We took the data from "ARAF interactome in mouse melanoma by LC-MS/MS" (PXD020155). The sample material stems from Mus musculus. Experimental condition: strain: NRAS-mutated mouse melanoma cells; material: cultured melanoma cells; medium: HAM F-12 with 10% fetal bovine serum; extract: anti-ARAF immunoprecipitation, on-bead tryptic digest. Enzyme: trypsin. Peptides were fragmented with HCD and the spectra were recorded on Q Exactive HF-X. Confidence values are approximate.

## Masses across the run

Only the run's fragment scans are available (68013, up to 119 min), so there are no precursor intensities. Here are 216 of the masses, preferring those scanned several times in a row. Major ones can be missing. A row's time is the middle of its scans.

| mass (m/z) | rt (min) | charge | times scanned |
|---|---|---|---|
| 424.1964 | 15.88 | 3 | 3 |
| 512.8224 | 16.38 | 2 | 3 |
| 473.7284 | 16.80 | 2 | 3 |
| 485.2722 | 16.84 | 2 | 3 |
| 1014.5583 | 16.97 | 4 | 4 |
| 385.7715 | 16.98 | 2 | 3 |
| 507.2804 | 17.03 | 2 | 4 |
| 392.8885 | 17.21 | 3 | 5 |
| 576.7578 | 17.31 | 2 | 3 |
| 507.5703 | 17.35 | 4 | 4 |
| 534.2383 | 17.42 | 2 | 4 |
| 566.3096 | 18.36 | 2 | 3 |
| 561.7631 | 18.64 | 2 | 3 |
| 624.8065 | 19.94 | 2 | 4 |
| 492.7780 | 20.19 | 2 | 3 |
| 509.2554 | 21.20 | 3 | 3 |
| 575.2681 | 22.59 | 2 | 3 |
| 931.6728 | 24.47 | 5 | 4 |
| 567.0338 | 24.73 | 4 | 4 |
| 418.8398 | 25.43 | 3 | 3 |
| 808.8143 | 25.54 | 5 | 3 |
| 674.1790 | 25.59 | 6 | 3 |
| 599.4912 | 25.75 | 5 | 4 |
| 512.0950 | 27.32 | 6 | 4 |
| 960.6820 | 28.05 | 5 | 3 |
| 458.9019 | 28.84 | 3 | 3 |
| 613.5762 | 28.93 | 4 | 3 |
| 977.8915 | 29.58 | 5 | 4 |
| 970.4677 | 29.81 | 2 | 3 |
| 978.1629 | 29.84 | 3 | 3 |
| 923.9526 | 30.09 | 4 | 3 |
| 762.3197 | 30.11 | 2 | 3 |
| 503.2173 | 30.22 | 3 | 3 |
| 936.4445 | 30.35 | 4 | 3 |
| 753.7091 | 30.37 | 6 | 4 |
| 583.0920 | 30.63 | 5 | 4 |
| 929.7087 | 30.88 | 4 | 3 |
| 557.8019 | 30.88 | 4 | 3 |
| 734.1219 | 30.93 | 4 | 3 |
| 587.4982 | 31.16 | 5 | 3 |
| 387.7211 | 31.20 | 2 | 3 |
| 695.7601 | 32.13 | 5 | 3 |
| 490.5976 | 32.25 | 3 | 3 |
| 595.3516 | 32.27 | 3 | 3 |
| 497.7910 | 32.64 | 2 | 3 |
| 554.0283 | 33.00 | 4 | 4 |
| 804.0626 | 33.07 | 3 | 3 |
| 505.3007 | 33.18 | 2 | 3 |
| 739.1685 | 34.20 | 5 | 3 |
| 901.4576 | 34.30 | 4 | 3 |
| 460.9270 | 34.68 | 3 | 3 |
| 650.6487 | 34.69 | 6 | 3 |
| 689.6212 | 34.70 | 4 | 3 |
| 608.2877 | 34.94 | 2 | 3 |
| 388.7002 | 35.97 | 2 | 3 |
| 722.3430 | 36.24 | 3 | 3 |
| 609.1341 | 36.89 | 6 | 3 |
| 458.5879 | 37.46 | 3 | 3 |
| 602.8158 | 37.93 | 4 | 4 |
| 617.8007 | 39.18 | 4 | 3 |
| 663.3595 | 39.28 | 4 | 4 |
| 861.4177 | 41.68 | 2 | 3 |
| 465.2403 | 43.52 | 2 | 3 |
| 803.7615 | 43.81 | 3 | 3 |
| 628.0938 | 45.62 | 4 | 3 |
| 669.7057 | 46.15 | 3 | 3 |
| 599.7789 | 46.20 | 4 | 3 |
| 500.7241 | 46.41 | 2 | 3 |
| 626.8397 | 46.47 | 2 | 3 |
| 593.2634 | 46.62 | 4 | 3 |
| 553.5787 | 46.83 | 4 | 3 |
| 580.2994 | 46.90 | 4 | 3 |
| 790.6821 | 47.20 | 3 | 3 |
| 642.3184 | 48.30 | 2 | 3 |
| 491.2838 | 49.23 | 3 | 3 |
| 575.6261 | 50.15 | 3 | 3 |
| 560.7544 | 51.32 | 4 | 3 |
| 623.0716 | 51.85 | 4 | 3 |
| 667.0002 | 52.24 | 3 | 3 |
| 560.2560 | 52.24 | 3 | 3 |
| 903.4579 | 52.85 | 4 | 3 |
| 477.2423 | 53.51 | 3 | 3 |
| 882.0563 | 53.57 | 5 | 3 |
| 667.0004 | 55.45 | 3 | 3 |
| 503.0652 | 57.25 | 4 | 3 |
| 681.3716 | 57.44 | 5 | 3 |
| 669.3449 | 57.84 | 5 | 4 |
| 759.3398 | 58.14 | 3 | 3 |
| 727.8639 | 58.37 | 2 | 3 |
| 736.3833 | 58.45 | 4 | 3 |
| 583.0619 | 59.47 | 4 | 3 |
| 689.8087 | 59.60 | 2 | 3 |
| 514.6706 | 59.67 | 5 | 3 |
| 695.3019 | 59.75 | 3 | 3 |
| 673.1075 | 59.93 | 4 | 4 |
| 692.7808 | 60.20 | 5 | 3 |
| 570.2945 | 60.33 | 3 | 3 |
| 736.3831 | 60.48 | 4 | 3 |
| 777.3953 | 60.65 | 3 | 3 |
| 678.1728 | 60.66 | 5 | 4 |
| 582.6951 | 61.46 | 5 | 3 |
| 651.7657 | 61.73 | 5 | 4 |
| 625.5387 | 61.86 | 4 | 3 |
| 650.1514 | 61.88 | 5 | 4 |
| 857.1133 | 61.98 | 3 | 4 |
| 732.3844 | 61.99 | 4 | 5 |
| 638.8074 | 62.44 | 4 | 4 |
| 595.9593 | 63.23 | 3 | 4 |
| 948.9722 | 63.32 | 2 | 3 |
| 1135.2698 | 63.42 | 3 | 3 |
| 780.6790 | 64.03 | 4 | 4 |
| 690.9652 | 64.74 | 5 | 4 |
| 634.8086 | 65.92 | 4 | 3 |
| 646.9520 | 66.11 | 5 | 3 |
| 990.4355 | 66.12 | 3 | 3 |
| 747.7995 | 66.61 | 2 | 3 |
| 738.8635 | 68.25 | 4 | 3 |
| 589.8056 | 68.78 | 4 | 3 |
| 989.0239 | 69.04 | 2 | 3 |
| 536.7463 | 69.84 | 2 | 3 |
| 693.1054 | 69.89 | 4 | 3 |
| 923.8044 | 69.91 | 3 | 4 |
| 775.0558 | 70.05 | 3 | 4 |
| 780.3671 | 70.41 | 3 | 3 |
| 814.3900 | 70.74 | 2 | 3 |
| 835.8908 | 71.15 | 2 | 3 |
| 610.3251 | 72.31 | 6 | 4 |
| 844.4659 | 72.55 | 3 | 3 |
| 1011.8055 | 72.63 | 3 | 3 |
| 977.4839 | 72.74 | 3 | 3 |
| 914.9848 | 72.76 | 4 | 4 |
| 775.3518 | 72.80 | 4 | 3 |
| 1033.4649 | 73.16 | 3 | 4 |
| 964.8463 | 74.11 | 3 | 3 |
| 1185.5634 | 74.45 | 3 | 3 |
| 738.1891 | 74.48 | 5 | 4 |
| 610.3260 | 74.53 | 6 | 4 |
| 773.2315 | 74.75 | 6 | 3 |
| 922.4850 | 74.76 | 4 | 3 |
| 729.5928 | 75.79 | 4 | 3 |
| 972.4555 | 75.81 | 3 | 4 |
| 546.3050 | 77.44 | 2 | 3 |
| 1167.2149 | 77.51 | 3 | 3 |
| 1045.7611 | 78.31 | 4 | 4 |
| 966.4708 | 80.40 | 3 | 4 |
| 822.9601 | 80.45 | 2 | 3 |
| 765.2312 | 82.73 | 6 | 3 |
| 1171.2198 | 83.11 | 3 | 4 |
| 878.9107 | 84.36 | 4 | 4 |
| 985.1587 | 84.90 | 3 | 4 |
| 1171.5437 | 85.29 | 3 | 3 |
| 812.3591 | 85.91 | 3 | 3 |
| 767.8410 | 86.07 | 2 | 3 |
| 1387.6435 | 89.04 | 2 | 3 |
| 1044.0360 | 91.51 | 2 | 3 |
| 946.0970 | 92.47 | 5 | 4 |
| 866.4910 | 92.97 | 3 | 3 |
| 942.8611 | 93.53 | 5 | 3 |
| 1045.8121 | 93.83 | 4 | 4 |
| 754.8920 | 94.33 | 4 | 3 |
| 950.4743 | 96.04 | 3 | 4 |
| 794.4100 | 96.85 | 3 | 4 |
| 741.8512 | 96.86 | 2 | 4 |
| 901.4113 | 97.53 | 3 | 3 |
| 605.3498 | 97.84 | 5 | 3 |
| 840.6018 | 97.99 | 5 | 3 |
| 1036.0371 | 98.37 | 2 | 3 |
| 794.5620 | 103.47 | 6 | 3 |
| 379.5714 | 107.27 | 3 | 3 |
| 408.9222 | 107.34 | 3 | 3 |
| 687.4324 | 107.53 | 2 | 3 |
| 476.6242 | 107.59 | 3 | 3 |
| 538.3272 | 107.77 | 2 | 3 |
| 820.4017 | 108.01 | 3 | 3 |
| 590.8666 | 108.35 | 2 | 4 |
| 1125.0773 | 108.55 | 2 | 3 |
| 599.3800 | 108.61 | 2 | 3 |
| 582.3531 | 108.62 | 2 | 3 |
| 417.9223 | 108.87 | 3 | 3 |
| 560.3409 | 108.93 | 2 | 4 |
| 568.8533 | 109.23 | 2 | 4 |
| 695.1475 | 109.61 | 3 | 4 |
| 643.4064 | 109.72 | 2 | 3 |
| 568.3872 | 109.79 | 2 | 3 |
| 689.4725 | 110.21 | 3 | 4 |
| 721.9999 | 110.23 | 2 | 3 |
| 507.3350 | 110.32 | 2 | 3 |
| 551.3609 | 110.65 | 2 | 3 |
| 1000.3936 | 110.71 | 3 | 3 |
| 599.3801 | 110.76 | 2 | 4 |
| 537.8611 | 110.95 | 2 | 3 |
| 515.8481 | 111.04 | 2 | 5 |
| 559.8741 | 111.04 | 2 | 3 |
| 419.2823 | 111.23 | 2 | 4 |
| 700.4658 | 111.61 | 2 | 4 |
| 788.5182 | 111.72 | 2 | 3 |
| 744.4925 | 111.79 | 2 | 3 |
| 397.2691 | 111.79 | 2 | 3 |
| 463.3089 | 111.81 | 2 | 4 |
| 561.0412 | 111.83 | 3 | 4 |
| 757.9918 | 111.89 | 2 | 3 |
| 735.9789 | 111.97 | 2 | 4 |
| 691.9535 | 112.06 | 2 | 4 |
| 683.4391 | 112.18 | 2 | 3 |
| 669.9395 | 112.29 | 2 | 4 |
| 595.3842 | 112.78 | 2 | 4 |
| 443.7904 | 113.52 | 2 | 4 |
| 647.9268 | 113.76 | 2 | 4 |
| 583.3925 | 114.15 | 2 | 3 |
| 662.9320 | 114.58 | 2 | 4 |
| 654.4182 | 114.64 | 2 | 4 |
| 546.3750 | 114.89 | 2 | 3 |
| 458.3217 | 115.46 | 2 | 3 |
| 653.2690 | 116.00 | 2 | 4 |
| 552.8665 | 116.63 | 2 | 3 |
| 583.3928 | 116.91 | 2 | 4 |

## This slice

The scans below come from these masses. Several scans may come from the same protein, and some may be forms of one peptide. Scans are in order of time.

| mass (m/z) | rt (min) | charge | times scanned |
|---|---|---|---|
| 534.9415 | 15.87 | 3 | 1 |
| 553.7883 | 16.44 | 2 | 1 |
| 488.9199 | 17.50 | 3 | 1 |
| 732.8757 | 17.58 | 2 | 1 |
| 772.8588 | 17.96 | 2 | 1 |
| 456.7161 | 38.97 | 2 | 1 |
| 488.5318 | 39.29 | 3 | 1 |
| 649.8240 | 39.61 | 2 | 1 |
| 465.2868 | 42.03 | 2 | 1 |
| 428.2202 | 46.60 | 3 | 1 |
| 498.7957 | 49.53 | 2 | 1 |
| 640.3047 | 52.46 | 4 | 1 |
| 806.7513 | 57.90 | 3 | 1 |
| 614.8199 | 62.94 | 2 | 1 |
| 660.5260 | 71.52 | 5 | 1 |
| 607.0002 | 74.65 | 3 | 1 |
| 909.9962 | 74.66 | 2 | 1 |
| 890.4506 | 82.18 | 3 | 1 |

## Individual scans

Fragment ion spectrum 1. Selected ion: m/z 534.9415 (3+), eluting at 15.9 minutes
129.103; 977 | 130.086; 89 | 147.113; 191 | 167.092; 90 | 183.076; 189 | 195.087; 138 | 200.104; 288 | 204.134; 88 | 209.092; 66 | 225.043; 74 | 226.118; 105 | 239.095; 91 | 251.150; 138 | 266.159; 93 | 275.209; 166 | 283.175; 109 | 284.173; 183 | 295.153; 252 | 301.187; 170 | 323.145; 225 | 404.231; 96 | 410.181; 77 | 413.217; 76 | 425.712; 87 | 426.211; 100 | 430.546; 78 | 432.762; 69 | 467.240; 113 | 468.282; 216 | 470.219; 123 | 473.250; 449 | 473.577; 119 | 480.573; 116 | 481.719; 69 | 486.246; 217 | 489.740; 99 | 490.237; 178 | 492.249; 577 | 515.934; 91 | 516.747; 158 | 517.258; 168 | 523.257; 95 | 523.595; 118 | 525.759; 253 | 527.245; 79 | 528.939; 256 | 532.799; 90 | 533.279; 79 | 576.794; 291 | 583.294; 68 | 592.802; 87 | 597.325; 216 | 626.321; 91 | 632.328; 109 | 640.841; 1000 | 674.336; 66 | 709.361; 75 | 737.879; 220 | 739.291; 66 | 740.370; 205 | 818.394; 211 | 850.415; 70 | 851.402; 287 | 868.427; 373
ID: GAGHSEEAPPRPNRK (firm)
Protein: Calcineurin-binding protein cabin-1 (Cabin1, G3X8Q1)
Annotation: 640.841 y11++, 129.103 y1-H2O+, 473.250 y12+++, 528.939 prec-H2O+++, 295.153 a4+, 323.145 b4+, 737.879 y13++, 468.282 y8++, 597.325 y10++, 147.113 y1+, 632.328 y11-NH3++, 515.934 y14+++, 532.799 y9++, 130.086 y1-NH3+, 410.181 b5+, 709.361 y12++, 432.762 y7++, 739.291 b8+

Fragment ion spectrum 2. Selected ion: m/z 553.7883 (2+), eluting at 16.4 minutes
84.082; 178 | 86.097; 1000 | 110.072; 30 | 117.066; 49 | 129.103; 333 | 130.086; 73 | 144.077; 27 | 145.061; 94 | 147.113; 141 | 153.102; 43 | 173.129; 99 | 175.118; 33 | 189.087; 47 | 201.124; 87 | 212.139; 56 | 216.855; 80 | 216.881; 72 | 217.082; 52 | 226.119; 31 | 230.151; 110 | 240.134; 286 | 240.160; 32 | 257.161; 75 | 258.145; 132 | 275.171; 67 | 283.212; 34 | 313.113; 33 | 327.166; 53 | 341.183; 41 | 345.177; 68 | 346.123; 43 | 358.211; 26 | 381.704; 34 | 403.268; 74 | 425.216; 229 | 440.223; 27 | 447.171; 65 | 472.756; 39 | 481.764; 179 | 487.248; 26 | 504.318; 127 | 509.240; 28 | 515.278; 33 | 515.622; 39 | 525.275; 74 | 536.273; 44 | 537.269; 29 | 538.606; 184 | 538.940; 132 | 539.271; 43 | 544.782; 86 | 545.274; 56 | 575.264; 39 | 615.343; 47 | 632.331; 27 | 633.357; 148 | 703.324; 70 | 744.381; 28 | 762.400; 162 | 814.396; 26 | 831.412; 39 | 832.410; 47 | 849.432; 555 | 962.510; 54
ID: GSISEETKQK (firm)
Protein: Calcineurin-binding protein cabin-1 (Cabin1, G3X8Q1)
Annotation: 86.097 imm. L/I, 849.432 y7+, 129.103 y1-H2O+, 240.134 b3-H2O+, 425.216 y7++, 481.764 y8++, 84.082 imm. K-NH3, 762.400 y6+, 633.357 y5+, 147.113 y1+, 258.145 b3+, 504.318 y4+, 230.151 a3+, 173.129 int. SI-CO, 145.061 b2+, 201.124 int. SI, 544.782 prec-H2O++, 257.161 y2-H2O+, 525.275 y9++, 403.268 y3+, 130.086 y1-NH3+, 345.177 b4+, 275.171 y2+, 447.171 int. SEET, 545.274 prec-NH3++, 962.510 y8+, 327.166 b4-H2O+, 217.082 int. SE, 117.066 a2+, 615.343 y5-H2O+, 189.087 int. SE-CO, 832.410 b8+, 346.123 int. SEE, 831.412 y7-H2O+, 472.756 y8-H2O++, 381.704 y6++, 744.381 y6-H2O+, 487.248 int. ETKQ, 358.211 int. TKQ, 814.396 b8-H2O+

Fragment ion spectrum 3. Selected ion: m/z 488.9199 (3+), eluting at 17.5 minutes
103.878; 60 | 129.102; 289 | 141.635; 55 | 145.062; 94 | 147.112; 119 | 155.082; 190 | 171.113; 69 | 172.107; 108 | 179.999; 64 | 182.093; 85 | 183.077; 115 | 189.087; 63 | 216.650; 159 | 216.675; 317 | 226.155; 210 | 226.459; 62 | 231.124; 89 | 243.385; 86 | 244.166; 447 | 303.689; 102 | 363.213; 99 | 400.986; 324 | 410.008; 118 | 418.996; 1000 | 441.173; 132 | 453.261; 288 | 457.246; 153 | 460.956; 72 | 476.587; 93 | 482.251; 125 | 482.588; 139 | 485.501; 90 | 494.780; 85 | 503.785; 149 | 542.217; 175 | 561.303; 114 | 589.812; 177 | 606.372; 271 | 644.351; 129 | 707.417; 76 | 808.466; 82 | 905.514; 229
ID: QASGDTPTTPKHPK (firm)
Protein: Calcineurin-binding protein cabin-1 (Cabin1, G3X8Q1)
Annotation: 244.166 y2+, 129.102 y1-H2O+, 453.261 y8++, 606.372 y5+, 905.514 y8+, 226.155 y2-H2O+, 589.812 y11++, 542.217 b6-H2O+, 503.785 y9++, 441.173 b5-H2O+, 147.112 y1+, 183.077 b2-NH3+, 561.303 y10++, 172.107 a2+, 303.689 y5++, 363.213 y3-H2O+, 182.093 b2-H2O+, 494.780 y9-H2O++, 808.466 y7+, 707.417 y6+

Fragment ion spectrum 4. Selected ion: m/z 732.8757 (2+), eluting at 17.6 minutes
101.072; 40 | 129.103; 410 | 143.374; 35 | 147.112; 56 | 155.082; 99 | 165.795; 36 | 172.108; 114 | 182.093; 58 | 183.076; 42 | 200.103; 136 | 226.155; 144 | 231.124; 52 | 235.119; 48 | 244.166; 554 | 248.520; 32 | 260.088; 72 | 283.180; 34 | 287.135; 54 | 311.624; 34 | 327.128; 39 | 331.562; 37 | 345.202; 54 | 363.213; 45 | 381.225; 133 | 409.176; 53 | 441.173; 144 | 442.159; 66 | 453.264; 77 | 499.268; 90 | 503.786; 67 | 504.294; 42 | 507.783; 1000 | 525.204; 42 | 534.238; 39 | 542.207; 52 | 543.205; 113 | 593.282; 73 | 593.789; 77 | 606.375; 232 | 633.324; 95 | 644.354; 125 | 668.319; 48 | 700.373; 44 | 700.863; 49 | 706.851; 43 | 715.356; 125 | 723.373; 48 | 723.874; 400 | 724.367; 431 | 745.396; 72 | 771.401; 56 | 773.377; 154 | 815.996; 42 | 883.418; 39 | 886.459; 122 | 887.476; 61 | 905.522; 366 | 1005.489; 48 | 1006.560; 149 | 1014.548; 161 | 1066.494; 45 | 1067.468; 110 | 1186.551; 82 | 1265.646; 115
Same neutral mass as scan 3, in a different charge state and at about the same time. The peaks in common include that scan's y1+, y2+, y5+, y8+, y8++ and y9++.
ID: QASGDTPTTPKHPK (firm)
Protein: Calcineurin-binding protein cabin-1 (Cabin1, G3X8Q1)
Annotation: 244.166 y2+, 724.367 prec-NH3++, 129.103 y1-H2O+, 723.874 prec-H2O++, 905.522 y8+, 606.375 y5+, 1006.560 y9+, 226.155 y2-H2O+, 441.173 b5-H2O+, 200.103 b2+, 381.225 y3+, 1265.646 y12+, 172.108 a2+, 543.205 b6-NH3+, 633.324 y12++, 453.264 y8++, 260.088 int. SGD, 503.786 y9++, 442.159 b5-NH3+, 182.093 b2-H2O+, 147.112 y1+, 287.135 b3+, 235.119 int. HP, 363.213 y3-H2O+, 183.076 b2-NH3+, 101.072 a1+, 327.128 b4-NH3+

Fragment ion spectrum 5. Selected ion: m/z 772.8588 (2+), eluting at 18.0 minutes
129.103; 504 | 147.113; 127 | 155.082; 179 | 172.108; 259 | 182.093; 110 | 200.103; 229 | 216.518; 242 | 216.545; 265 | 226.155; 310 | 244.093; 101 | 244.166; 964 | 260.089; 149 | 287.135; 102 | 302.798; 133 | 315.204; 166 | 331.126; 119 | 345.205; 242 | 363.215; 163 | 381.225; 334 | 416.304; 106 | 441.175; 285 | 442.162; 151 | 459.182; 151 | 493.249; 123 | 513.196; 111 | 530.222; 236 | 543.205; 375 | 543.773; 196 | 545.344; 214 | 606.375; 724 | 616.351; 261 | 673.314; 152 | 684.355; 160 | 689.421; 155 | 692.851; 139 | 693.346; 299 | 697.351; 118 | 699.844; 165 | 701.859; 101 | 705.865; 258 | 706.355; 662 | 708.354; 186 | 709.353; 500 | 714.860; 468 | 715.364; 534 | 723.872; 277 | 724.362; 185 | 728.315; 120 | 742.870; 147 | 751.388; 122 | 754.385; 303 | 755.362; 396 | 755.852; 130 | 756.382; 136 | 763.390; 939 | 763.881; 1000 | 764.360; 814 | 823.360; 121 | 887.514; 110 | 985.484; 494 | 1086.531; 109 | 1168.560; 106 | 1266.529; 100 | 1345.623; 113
Compared with scan 3, this peptide measures about 79.97 Da heavier. The peaks in common include scan 3's y1+, y2+ and y5+. Shifted by that mass, divided by the ion's charge: scan 3's y8+ to 985.484, y8++ to 493.249, y9++ to 543.773.
ID: QASGDTPTT[Phospho]PKHPK (good)
Protein: Calcineurin-binding protein cabin-1 (Cabin1, G3X8Q1)
Annotation: 244.166 y2+, 764.360 prec-NH3++, 606.375 y5+, 129.103 y1-H2O+, 985.484 y8+, 543.205 b6-NH3+, 381.225 y3+, 226.155 y2-H2O+, 441.175 b5-H2O+, 723.872 prec-H3PO4++, 172.108 a2+, 200.103 b2+, 543.773 y9++, 363.215 y3-H2O+, 689.421 y6-H3PO4+, 673.314 y12++, 459.182 b5+, 442.162 b5-NH3+, 260.089 int. SGD, 147.113 y1+, 493.249 y8++, 331.126 int. ASGD, 1345.623 y12+, 887.514 y8-H3PO4+, 182.093 b2-H2O+, 1086.531 y9+, 287.135 b3+

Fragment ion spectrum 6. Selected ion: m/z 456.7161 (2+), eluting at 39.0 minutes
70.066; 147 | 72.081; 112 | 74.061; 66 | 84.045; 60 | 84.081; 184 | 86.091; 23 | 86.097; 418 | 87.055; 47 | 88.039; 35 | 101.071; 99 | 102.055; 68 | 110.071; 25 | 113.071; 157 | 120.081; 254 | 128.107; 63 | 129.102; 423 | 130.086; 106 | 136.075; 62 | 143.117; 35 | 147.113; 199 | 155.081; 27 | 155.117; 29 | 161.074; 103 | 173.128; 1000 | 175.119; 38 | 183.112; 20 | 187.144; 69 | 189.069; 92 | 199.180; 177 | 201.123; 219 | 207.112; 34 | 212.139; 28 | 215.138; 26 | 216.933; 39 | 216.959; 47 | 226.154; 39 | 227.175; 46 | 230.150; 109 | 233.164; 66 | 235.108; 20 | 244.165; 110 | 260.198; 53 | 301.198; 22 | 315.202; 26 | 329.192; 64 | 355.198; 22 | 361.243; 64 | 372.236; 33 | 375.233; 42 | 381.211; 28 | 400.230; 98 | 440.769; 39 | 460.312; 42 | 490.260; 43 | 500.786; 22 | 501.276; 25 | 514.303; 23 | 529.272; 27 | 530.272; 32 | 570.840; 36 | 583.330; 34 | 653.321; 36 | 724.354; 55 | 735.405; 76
ID: GMAYDLSR (firm)
Protein: Calcineurin-binding protein cabin-1 (Cabin1, G3X8Q1)
Annotation: 86.097 imm. L/I, 161.074 a2+, 189.069 b2+, 136.075 imm. Y, 724.354 y6+, 490.260 y4+, 375.233 y3+, 175.119 y1+, 653.321 y5+, 88.039 imm. D
Probably mixed in: RTAAENDFVTLK, charge 3, m/z 455.58; its peaks: 147.113 y1+, 260.198 y2+, 329.192 b3+, 361.243 y3+, 400.230 b4+, 460.312 y4+, 529.272 b5+

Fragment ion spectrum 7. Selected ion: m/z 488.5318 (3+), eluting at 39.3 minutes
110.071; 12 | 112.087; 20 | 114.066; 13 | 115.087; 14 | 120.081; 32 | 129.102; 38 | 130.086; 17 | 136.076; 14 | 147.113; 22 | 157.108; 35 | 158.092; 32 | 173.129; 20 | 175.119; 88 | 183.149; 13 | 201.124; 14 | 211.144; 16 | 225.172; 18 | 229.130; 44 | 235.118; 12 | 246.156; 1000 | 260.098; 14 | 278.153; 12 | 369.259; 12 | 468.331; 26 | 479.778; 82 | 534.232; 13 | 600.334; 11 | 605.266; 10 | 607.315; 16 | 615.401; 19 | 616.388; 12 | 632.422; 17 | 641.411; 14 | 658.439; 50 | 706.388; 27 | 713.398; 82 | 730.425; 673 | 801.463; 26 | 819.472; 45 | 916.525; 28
ID: no peptide assigned

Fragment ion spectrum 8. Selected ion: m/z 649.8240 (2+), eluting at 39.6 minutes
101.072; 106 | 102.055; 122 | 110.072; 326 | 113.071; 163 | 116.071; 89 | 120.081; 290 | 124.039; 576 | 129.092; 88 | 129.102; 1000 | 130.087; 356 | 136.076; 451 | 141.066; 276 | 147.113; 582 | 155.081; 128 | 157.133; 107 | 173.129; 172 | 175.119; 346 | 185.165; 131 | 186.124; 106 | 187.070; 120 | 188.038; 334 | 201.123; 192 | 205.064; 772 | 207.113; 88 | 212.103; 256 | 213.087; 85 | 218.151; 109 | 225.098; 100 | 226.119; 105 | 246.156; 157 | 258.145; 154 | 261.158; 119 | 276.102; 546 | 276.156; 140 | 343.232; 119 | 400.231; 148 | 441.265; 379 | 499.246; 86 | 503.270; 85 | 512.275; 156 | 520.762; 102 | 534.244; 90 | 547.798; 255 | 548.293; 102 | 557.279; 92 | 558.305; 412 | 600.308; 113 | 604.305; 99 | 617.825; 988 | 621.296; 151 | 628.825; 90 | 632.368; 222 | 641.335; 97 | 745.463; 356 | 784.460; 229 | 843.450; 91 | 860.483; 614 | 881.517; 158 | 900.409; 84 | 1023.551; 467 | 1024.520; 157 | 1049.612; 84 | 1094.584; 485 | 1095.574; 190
ID: GM[Oxidation]AYDLSRIEK (firm)
Protein: Calcineurin-binding protein cabin-1 (Cabin1, G3X8Q1)
Annotation: 129.102 y1-H2O+, 617.825 prec-CH4SO++, 205.064 b2+, 860.483 y7+, 147.113 y1+, 276.102 b3+, 1094.584 y9+, 1023.551 y8+, 136.076 imm. Y, 130.087 y1-NH3+, 745.463 y6+, 141.066 b2-CH4SO+, 212.103 b3-CH4SO+, 547.798 y9++, 632.368 y5+, 512.275 y8++, 258.145 y2-H2O+, 276.156 y2+, 102.055 imm. E, 843.450 y7-NH3+, 503.270 y8-H2O++

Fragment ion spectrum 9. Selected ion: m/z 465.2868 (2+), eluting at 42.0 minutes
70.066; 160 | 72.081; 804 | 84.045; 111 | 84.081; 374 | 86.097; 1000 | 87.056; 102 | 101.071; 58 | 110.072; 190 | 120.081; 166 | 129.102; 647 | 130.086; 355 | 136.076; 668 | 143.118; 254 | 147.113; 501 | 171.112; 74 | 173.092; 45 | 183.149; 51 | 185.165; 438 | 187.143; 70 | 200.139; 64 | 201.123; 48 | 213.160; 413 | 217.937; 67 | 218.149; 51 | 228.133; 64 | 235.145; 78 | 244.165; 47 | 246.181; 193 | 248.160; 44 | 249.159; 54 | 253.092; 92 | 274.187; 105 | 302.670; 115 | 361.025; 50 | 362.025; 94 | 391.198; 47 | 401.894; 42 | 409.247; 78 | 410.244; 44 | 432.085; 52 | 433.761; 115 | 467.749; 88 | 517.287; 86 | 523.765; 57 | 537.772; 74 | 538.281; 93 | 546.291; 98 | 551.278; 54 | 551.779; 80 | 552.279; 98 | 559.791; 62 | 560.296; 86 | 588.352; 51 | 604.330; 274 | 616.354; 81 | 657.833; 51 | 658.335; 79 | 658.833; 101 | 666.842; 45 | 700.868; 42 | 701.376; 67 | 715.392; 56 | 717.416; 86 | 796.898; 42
ID: LVIPSATTK (good)
Protein: Calcineurin-binding protein cabin-1 (Cabin1, G3X8Q1)
Annotation: 86.097 imm. L/I, 72.081 imm. V, 129.102 y1-H2O+, 147.113 y1+, 185.165 a2+, 213.160 b2+, 84.081 imm. K-NH3, 130.086 y1-NH3+, 604.330 y6+, 70.066 imm. P, 302.670 y6++, 717.416 y7+, 173.092 int. AT, 248.160 y2+

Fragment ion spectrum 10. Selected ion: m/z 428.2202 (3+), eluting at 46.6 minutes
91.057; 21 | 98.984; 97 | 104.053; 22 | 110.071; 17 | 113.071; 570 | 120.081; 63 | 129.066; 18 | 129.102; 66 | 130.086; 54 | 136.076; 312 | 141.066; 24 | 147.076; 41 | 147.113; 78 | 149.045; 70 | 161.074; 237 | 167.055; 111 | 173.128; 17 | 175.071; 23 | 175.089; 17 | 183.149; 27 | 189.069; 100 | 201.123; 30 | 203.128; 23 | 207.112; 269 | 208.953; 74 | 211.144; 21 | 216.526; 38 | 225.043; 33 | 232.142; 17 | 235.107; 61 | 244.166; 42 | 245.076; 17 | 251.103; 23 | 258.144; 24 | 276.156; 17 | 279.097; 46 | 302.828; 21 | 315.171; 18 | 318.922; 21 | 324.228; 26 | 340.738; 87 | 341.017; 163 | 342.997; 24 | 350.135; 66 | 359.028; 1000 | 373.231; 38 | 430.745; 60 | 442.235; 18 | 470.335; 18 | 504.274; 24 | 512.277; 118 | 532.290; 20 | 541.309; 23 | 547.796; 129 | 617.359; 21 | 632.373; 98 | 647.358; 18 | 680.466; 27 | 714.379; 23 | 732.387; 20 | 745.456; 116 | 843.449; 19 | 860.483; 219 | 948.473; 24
Relative to scan 8, the neutral mass is about 15.99 Da lighter. The peaks in common include scan 8's y1+, y2+, y5+, y6+, y7+, y8++ and y9++. Moved by the same mass: that scan's b2+ to 189.069.
ID: GMAYDLSRIEK (firm)
Protein: Calcineurin-binding protein cabin-1 (Cabin1, G3X8Q1)
Annotation: 136.076 imm. Y, 161.074 a2+, 860.483 y7+, 547.796 y9++, 512.277 y8++, 745.456 y6+, 189.069 b2+, 632.373 y5+, 147.113 y1+, 129.102 y1-H2O+, 350.135 int. AYD, 430.745 y7++, 130.086 y1-NH3+, 373.231 y6++, 258.144 y2-H2O+, 104.053 imm. M, 843.449 y7-NH3+, 276.156 y2+

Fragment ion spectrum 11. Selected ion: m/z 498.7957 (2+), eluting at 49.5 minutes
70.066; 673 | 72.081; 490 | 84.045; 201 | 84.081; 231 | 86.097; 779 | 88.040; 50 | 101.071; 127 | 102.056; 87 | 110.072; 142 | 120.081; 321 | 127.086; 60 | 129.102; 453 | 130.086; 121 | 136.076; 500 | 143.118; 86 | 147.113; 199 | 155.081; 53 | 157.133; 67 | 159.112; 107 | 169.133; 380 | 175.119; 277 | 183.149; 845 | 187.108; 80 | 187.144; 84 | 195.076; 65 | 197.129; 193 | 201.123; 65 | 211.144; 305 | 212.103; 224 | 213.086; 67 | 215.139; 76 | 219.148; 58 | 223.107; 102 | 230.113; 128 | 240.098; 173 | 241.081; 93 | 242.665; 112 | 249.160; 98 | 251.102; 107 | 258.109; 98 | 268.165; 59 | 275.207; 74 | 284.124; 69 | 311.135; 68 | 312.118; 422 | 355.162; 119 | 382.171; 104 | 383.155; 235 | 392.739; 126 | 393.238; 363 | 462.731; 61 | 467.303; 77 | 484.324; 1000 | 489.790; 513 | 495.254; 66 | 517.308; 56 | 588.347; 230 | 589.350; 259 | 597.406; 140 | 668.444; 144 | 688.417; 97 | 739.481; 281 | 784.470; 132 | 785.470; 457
ID: QEAAIPLVR (firm)
Protein: Ras GTPase-activating protein 3 (Rasa3, Q60790)
Annotation: 484.324 y4+, 183.149 int. IP-CO, 86.097 imm. L/I, 70.066 imm. P, 489.790 prec-H2O++, 72.081 imm. V, 312.118 b3-NH3+, 211.144 int. IP, 739.481 y7+, 175.119 y1+, 383.155 b4-NH3+, 84.045 imm. E-H2O, 240.098 b2-H2O+, 668.444 y6+, 597.406 y5+, 230.113 a2+, 101.071 a1+, 242.665 y4++, 382.171 b4-H2O+, 258.109 b2+, 241.081 b2-NH3+, 102.056 imm. E, 467.303 y4-NH3+, 311.135 b3-H2O+, 495.254 b5-H2O+

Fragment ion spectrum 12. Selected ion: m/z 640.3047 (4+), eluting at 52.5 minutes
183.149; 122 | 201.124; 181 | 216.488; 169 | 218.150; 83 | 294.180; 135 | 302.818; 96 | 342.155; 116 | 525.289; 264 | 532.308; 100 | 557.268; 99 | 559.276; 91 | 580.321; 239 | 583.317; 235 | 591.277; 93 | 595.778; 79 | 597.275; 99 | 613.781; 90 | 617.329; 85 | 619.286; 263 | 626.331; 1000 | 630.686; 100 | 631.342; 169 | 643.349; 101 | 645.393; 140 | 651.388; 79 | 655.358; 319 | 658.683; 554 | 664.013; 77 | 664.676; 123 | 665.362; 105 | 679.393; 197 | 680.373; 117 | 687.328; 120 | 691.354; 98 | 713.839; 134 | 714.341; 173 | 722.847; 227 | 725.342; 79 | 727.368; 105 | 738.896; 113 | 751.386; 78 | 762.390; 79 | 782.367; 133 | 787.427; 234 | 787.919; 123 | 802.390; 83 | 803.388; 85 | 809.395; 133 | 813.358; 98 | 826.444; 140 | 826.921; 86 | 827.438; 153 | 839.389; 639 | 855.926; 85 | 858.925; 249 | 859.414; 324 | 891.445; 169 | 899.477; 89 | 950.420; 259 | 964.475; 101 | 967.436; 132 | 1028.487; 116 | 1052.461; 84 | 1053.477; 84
ID: FGHVDQEKTPSFAFQGGSNTEFK (good)
Protein: E3 SUMO-protein ligase RanBP2 (Ranbp2, Q9ERU9)
Annotation: 839.389 y8+, 950.420 y9-NH3+, 722.847 b13++, 714.341 b13-NH3++, 294.180 y2+, 713.839 b13-H2O++, 782.367 y7+, 967.436 y9+, 687.328 b12++, 342.155 b3+, 813.358 b7+, 725.342 y6+

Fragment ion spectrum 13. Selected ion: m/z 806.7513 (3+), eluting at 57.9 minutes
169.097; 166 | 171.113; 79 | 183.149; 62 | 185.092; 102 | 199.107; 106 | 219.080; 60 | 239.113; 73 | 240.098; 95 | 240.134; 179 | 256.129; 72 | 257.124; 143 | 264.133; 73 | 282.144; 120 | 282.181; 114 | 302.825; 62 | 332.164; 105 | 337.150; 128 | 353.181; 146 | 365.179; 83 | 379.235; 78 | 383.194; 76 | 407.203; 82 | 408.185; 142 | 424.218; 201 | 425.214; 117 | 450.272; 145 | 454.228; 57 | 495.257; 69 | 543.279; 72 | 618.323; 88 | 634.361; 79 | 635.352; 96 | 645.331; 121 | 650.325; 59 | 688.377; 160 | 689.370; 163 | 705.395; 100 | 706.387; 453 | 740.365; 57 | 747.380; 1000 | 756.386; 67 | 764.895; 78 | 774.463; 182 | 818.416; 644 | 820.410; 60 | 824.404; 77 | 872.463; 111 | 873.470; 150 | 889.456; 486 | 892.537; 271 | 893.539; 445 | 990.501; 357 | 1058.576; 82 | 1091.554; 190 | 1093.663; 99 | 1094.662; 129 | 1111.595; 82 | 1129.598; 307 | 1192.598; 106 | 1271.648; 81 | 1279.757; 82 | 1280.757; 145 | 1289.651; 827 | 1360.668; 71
ID: QQPAPLAPSPAAPTTTAAPTTMAAR (firm)
Protein: Calcineurin-binding protein cabin-1 (Cabin1, G3X8Q1)
Annotation: 747.380 y7+, 1289.651 y13+, 818.416 y8+, 889.456 y9+, 706.387 b7+, 990.501 y10+, 1129.598 b12+, 424.218 int. PSPAA, 1091.554 y11+, 240.134 int. PAA, 169.097 int. PA, 688.377 b7-H2O+, 353.181 int. APSP, 450.272 int. PAPLA, 257.124 b2+, 408.185 b4-NH3+, 337.150 b3-NH3+, 645.331 y13++, 282.144 int. PSP, 425.214 b4+, 282.181 int. APL, 872.463 b9-H2O+, 199.107 int. PT, 1192.598 y12+, 185.092 int. PS, 635.352 b6+, 240.098 b2-NH3+, 618.323 b6-NH3+, 1111.595 b12-H2O+, 407.203 b4-H2O+, 1271.648 y13-H2O+, 171.113 int. PT-CO, 379.235 int. PAPL, 764.895 y16++, 264.133 int. PSP-H2O, 239.113 b2-H2O+, 256.129 int. APS, 543.279 int. PTTTAA, 756.386 y16-NH3++, 650.325 y6+

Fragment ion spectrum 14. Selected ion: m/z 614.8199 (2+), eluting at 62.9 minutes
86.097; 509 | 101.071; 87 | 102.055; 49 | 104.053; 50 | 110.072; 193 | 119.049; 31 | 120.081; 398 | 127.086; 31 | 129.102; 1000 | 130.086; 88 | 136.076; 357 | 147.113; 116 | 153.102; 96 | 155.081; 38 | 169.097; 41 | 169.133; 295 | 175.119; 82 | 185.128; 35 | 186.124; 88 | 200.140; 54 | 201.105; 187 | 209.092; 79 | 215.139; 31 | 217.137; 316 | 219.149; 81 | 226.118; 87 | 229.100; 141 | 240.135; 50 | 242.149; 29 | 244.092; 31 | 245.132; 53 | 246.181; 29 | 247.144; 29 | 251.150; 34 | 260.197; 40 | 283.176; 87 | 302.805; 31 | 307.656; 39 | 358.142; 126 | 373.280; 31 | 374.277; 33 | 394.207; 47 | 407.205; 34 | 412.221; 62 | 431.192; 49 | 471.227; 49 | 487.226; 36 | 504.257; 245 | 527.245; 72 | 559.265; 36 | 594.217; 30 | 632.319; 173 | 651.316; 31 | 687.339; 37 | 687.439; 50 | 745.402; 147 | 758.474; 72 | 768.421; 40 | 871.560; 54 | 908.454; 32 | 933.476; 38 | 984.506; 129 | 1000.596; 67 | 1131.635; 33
ID: IMSETYMLIK (firm)
Protein: Calcineurin-binding protein cabin-1 (Cabin1, G3X8Q1)
Annotation: 129.102 y1-H2O+, 86.097 imm. L/I, 136.076 imm. Y, 217.137 a2+, 984.506 y8+, 147.113 y1+, 130.086 y1-NH3+, 245.132 b2+, 104.053 imm. M, 102.055 imm. E, 260.197 y2+, 373.280 y3+

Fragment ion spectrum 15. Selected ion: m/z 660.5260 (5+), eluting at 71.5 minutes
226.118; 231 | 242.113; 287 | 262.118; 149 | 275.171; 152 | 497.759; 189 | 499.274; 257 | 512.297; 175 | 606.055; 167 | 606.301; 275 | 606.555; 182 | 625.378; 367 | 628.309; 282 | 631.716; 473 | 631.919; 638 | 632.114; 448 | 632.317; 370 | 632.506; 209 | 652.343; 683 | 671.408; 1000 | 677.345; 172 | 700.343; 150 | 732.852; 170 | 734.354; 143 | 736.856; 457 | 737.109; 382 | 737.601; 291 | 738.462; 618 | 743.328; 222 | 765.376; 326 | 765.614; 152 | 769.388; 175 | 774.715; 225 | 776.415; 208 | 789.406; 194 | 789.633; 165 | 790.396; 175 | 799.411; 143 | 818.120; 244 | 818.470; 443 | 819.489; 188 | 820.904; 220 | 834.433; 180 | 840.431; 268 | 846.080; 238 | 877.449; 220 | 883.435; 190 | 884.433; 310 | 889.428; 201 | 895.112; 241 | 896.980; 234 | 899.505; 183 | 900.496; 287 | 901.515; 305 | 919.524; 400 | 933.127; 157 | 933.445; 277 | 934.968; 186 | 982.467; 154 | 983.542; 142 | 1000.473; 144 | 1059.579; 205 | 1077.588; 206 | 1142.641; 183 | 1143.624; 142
ID: SGPLFNFDVHDDVRLLSDATVEKDESHAGK (good)
Protein: Protein FAM50A (Fam50a, Q9WV03)
Annotation: 652.343 y18+++, 631.919 y28^5 M+1, 631.716 y28^5, 242.113 b3+, 628.309 y6+, 895.112 y24+++, 846.080 y23+++, 774.715 y21+++, 743.328 y7+, 933.127 y25+++, 982.467 y9-H2O+, 275.171 y3+, 700.343 b19+++, 1000.473 y9+

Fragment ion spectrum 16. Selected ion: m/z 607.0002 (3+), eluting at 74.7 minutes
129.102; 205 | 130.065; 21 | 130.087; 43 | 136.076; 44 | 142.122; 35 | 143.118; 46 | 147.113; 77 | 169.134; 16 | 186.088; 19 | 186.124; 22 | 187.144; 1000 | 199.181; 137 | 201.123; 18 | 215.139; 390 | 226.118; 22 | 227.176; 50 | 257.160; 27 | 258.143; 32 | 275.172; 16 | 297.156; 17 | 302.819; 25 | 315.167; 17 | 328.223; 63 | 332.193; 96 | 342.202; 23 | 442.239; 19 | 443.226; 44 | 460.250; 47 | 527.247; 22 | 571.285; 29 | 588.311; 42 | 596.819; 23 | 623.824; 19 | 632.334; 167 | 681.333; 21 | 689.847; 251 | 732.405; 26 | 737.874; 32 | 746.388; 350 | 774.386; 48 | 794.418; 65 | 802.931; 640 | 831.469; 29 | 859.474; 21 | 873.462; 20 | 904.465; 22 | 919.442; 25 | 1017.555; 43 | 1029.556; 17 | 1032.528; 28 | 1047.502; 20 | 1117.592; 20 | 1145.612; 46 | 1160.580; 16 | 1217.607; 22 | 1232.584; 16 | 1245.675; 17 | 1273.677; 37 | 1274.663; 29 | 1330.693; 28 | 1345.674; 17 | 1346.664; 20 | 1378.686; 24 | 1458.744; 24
ID: TLLLDAYRVWQQGQK (firm)
Protein: Calcineurin-binding protein cabin-1 (Cabin1, G3X8Q1)
Annotation: 187.144 a2+, 802.931 y13++, 215.139 b2+, 746.388 y12++, 689.847 y11++, 129.102 y1-H2O+, 632.334 y10++, 199.181 int. LL-CO, 332.193 y3+, 147.113 y1+, 794.418 y13-NH3++, 328.223 b3+, 227.176 int. LL, 774.386 y6+, 460.250 y4+, 443.226 y4-NH3+, 136.076 imm. Y, 130.087 y1-NH3+, 588.311 y5+, 258.143 y2-NH3+, 737.874 y12-NH3++, 571.285 y5-NH3+, 257.160 y2-H2O+, 1378.686 y11+, 596.819 y9++, 342.202 int. LLD, 681.333 y11-NH3++, 859.474 y14++, 873.462 y7+, 623.824 y10-NH3++, 442.239 y4-H2O+, 186.088 int. QG, 315.167 y3-NH3+, 1029.556 y8+, 275.172 y2+

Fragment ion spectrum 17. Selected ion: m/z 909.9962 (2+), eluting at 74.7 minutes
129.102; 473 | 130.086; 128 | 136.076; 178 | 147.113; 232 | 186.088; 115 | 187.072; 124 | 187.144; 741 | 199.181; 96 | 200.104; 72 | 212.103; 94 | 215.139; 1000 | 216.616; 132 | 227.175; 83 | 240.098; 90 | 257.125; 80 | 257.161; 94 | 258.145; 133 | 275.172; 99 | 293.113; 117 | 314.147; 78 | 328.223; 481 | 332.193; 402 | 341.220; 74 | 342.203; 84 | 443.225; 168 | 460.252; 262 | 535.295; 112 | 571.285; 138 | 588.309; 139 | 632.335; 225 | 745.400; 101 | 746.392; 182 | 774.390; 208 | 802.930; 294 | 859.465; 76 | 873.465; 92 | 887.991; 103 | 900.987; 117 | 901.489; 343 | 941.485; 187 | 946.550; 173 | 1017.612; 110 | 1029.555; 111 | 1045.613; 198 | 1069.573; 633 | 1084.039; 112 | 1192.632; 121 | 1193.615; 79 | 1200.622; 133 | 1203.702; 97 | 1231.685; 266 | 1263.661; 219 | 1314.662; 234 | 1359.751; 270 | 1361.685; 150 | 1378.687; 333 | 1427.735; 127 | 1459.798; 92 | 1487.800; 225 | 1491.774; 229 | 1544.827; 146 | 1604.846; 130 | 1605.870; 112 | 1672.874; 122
The same neutral mass as scan 16, in a different charge state and at about the same time. The peaks in common include scan 16's y6+, y7+, y8+, y10++, y11+, y12++, y13++ and y14++.
ID: TLLLDAYRVWQQGQK (firm)
Protein: Calcineurin-binding protein cabin-1 (Cabin1, G3X8Q1)
Annotation: 215.139 b2+, 187.144 a2+, 328.223 b3+, 129.102 y1-H2O+, 332.193 y3+, 901.489 prec-NH3++, 1378.687 y11+, 802.930 y13++, 1359.751 b11+, 1231.685 b10+, 460.252 y4+, 147.113 y1+, 1491.774 y12+, 632.335 y10++, 1487.800 b12+, 1263.661 y10+, 774.390 y6+, 1045.613 b9+, 746.392 y12++, 136.076 imm. Y, 946.550 b8+, 443.225 y4-NH3+, 1544.827 b13+, 588.309 y5+, 571.285 y5-NH3+, 258.145 y2-NH3+, 1604.846 y13+, 130.086 y1-NH3+, 187.072 int. DA, 1672.874 b14+, 1192.632 y9+, 900.987 prec-H2O++, 186.088 int. QG, 1029.555 y8+, 1017.612 a9+, 275.172 y2+, 199.181 int. LL-CO, 257.161 y2-H2O+, 873.465 y7+, 1459.798 a12+, 342.203 int. LLD, 227.175 int. LL, 257.125 int. QQ, 314.147 int. QQG, 859.465 y14++

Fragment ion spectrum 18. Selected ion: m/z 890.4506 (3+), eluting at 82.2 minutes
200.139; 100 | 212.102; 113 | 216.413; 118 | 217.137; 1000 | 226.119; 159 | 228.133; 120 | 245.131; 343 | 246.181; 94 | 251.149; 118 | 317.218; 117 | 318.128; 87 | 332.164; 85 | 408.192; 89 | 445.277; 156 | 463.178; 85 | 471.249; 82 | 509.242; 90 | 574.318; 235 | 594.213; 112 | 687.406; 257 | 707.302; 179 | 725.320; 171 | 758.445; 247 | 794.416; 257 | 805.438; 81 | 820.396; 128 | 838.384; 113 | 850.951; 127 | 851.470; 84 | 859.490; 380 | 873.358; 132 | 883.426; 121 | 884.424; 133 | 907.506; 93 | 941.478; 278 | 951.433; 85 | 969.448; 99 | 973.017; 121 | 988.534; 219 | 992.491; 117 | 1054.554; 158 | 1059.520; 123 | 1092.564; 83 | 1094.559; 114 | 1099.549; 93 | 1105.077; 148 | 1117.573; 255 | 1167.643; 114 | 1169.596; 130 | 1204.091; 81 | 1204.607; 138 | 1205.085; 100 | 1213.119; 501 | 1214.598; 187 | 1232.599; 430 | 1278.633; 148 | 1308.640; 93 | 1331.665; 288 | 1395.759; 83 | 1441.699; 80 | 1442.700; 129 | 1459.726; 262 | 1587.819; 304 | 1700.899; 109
Against scan 14, the neutral mass is about 1440.70 Da heavier. Recurring here: that scan's b2+. Moved by the same mass: scan 14's y1+ to 1587.819 (y14+ here), y2+ to 1700.899 (y15+ here).
ID: IMSETYMLIKQVDEETALEQAVK (firm)
Protein: Calcineurin-binding protein cabin-1 (Cabin1, G3X8Q1)
Annotation: 217.137 a2+, 1213.119 y21++, 1232.599 y11+, 859.490 y8+, 245.131 b2+, 1587.819 y14+, 1331.665 y12+, 1459.726 y13+, 687.406 y6+, 794.416 y14++, 1117.573 y10+, 758.445 y7+, 574.318 y5+, 988.534 y9+, 1214.598 y11-H2O+, 707.302 b6-H2O+, 725.320 b6+, 1054.554 y18++, 445.277 y4+, 1105.077 y19++, 1278.633 y22++, 1204.607 y21-NH3++, 1169.596 y20++, 1442.700 y13-NH3+, 850.951 y15++, 973.017 y17++, 228.133 int. QV, 317.218 y3+, 1700.899 y15+, 200.139 int. QV-CO, 969.448 b8+, 246.181 y2+, 907.506 y16++, 1099.549 y10-H2O+, 509.242 int. TYML, 408.192 int. YML, 318.128 int. SET, 951.433 b8-H2O+, 332.164 b3+, 1204.091 b21-NH3++, 1441.699 y13-H2O+

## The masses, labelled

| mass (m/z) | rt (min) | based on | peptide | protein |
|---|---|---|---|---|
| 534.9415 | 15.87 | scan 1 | GAGHSEEAPPRPNRK | Cabin1 |
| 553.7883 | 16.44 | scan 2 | GSISEETKQK | Cabin1 |
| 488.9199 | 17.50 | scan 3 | QASGDTPTTPKHPK | Cabin1 |
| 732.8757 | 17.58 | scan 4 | QASGDTPTTPKHPK | Cabin1 |
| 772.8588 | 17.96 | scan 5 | QASGDTPTT[Phospho]PKHPK | Cabin1 |
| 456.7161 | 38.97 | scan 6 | GMAYDLSR | Cabin1 |
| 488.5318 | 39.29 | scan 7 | not assigned | - |
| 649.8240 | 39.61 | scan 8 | GM[Oxidation]AYDLSRIEK | Cabin1 |
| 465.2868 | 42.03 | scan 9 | LVIPSATTK | Cabin1 |
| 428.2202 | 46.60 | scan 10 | GMAYDLSRIEK | Cabin1 |
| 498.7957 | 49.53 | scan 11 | QEAAIPLVR | Rasa3 |
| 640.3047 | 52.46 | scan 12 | FGHVDQEKTPSFAFQGGSNTEFK | Ranbp2 |
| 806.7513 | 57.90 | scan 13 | QQPAPLAPSPAAPTTTAAPTTMAAR | Cabin1 |
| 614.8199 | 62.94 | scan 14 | IMSETYMLIK | Cabin1 |
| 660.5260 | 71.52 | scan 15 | SGPLFNFDVHDDVRLLSDATVEKDESHAGK | Fam50a |
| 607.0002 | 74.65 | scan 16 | TLLLDAYRVWQQGQK | Cabin1 |
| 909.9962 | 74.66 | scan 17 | TLLLDAYRVWQQGQK | Cabin1 |
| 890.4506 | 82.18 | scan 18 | IMSETYMLIKQVDEETALEQAVK | Cabin1 |

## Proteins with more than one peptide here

- Scans 1, 2, 3, 4, 5, 6, 8, 9, 10, 13, 14, 16, 17 and 18: 10 peptides of Calcineurin-binding protein cabin-1 (Cabin1, G3X8Q1). These scans cover residues 1808-1847, 1859-1907, 1920-1933, 2102-2110 and 2129-2138 of its 2187 residues.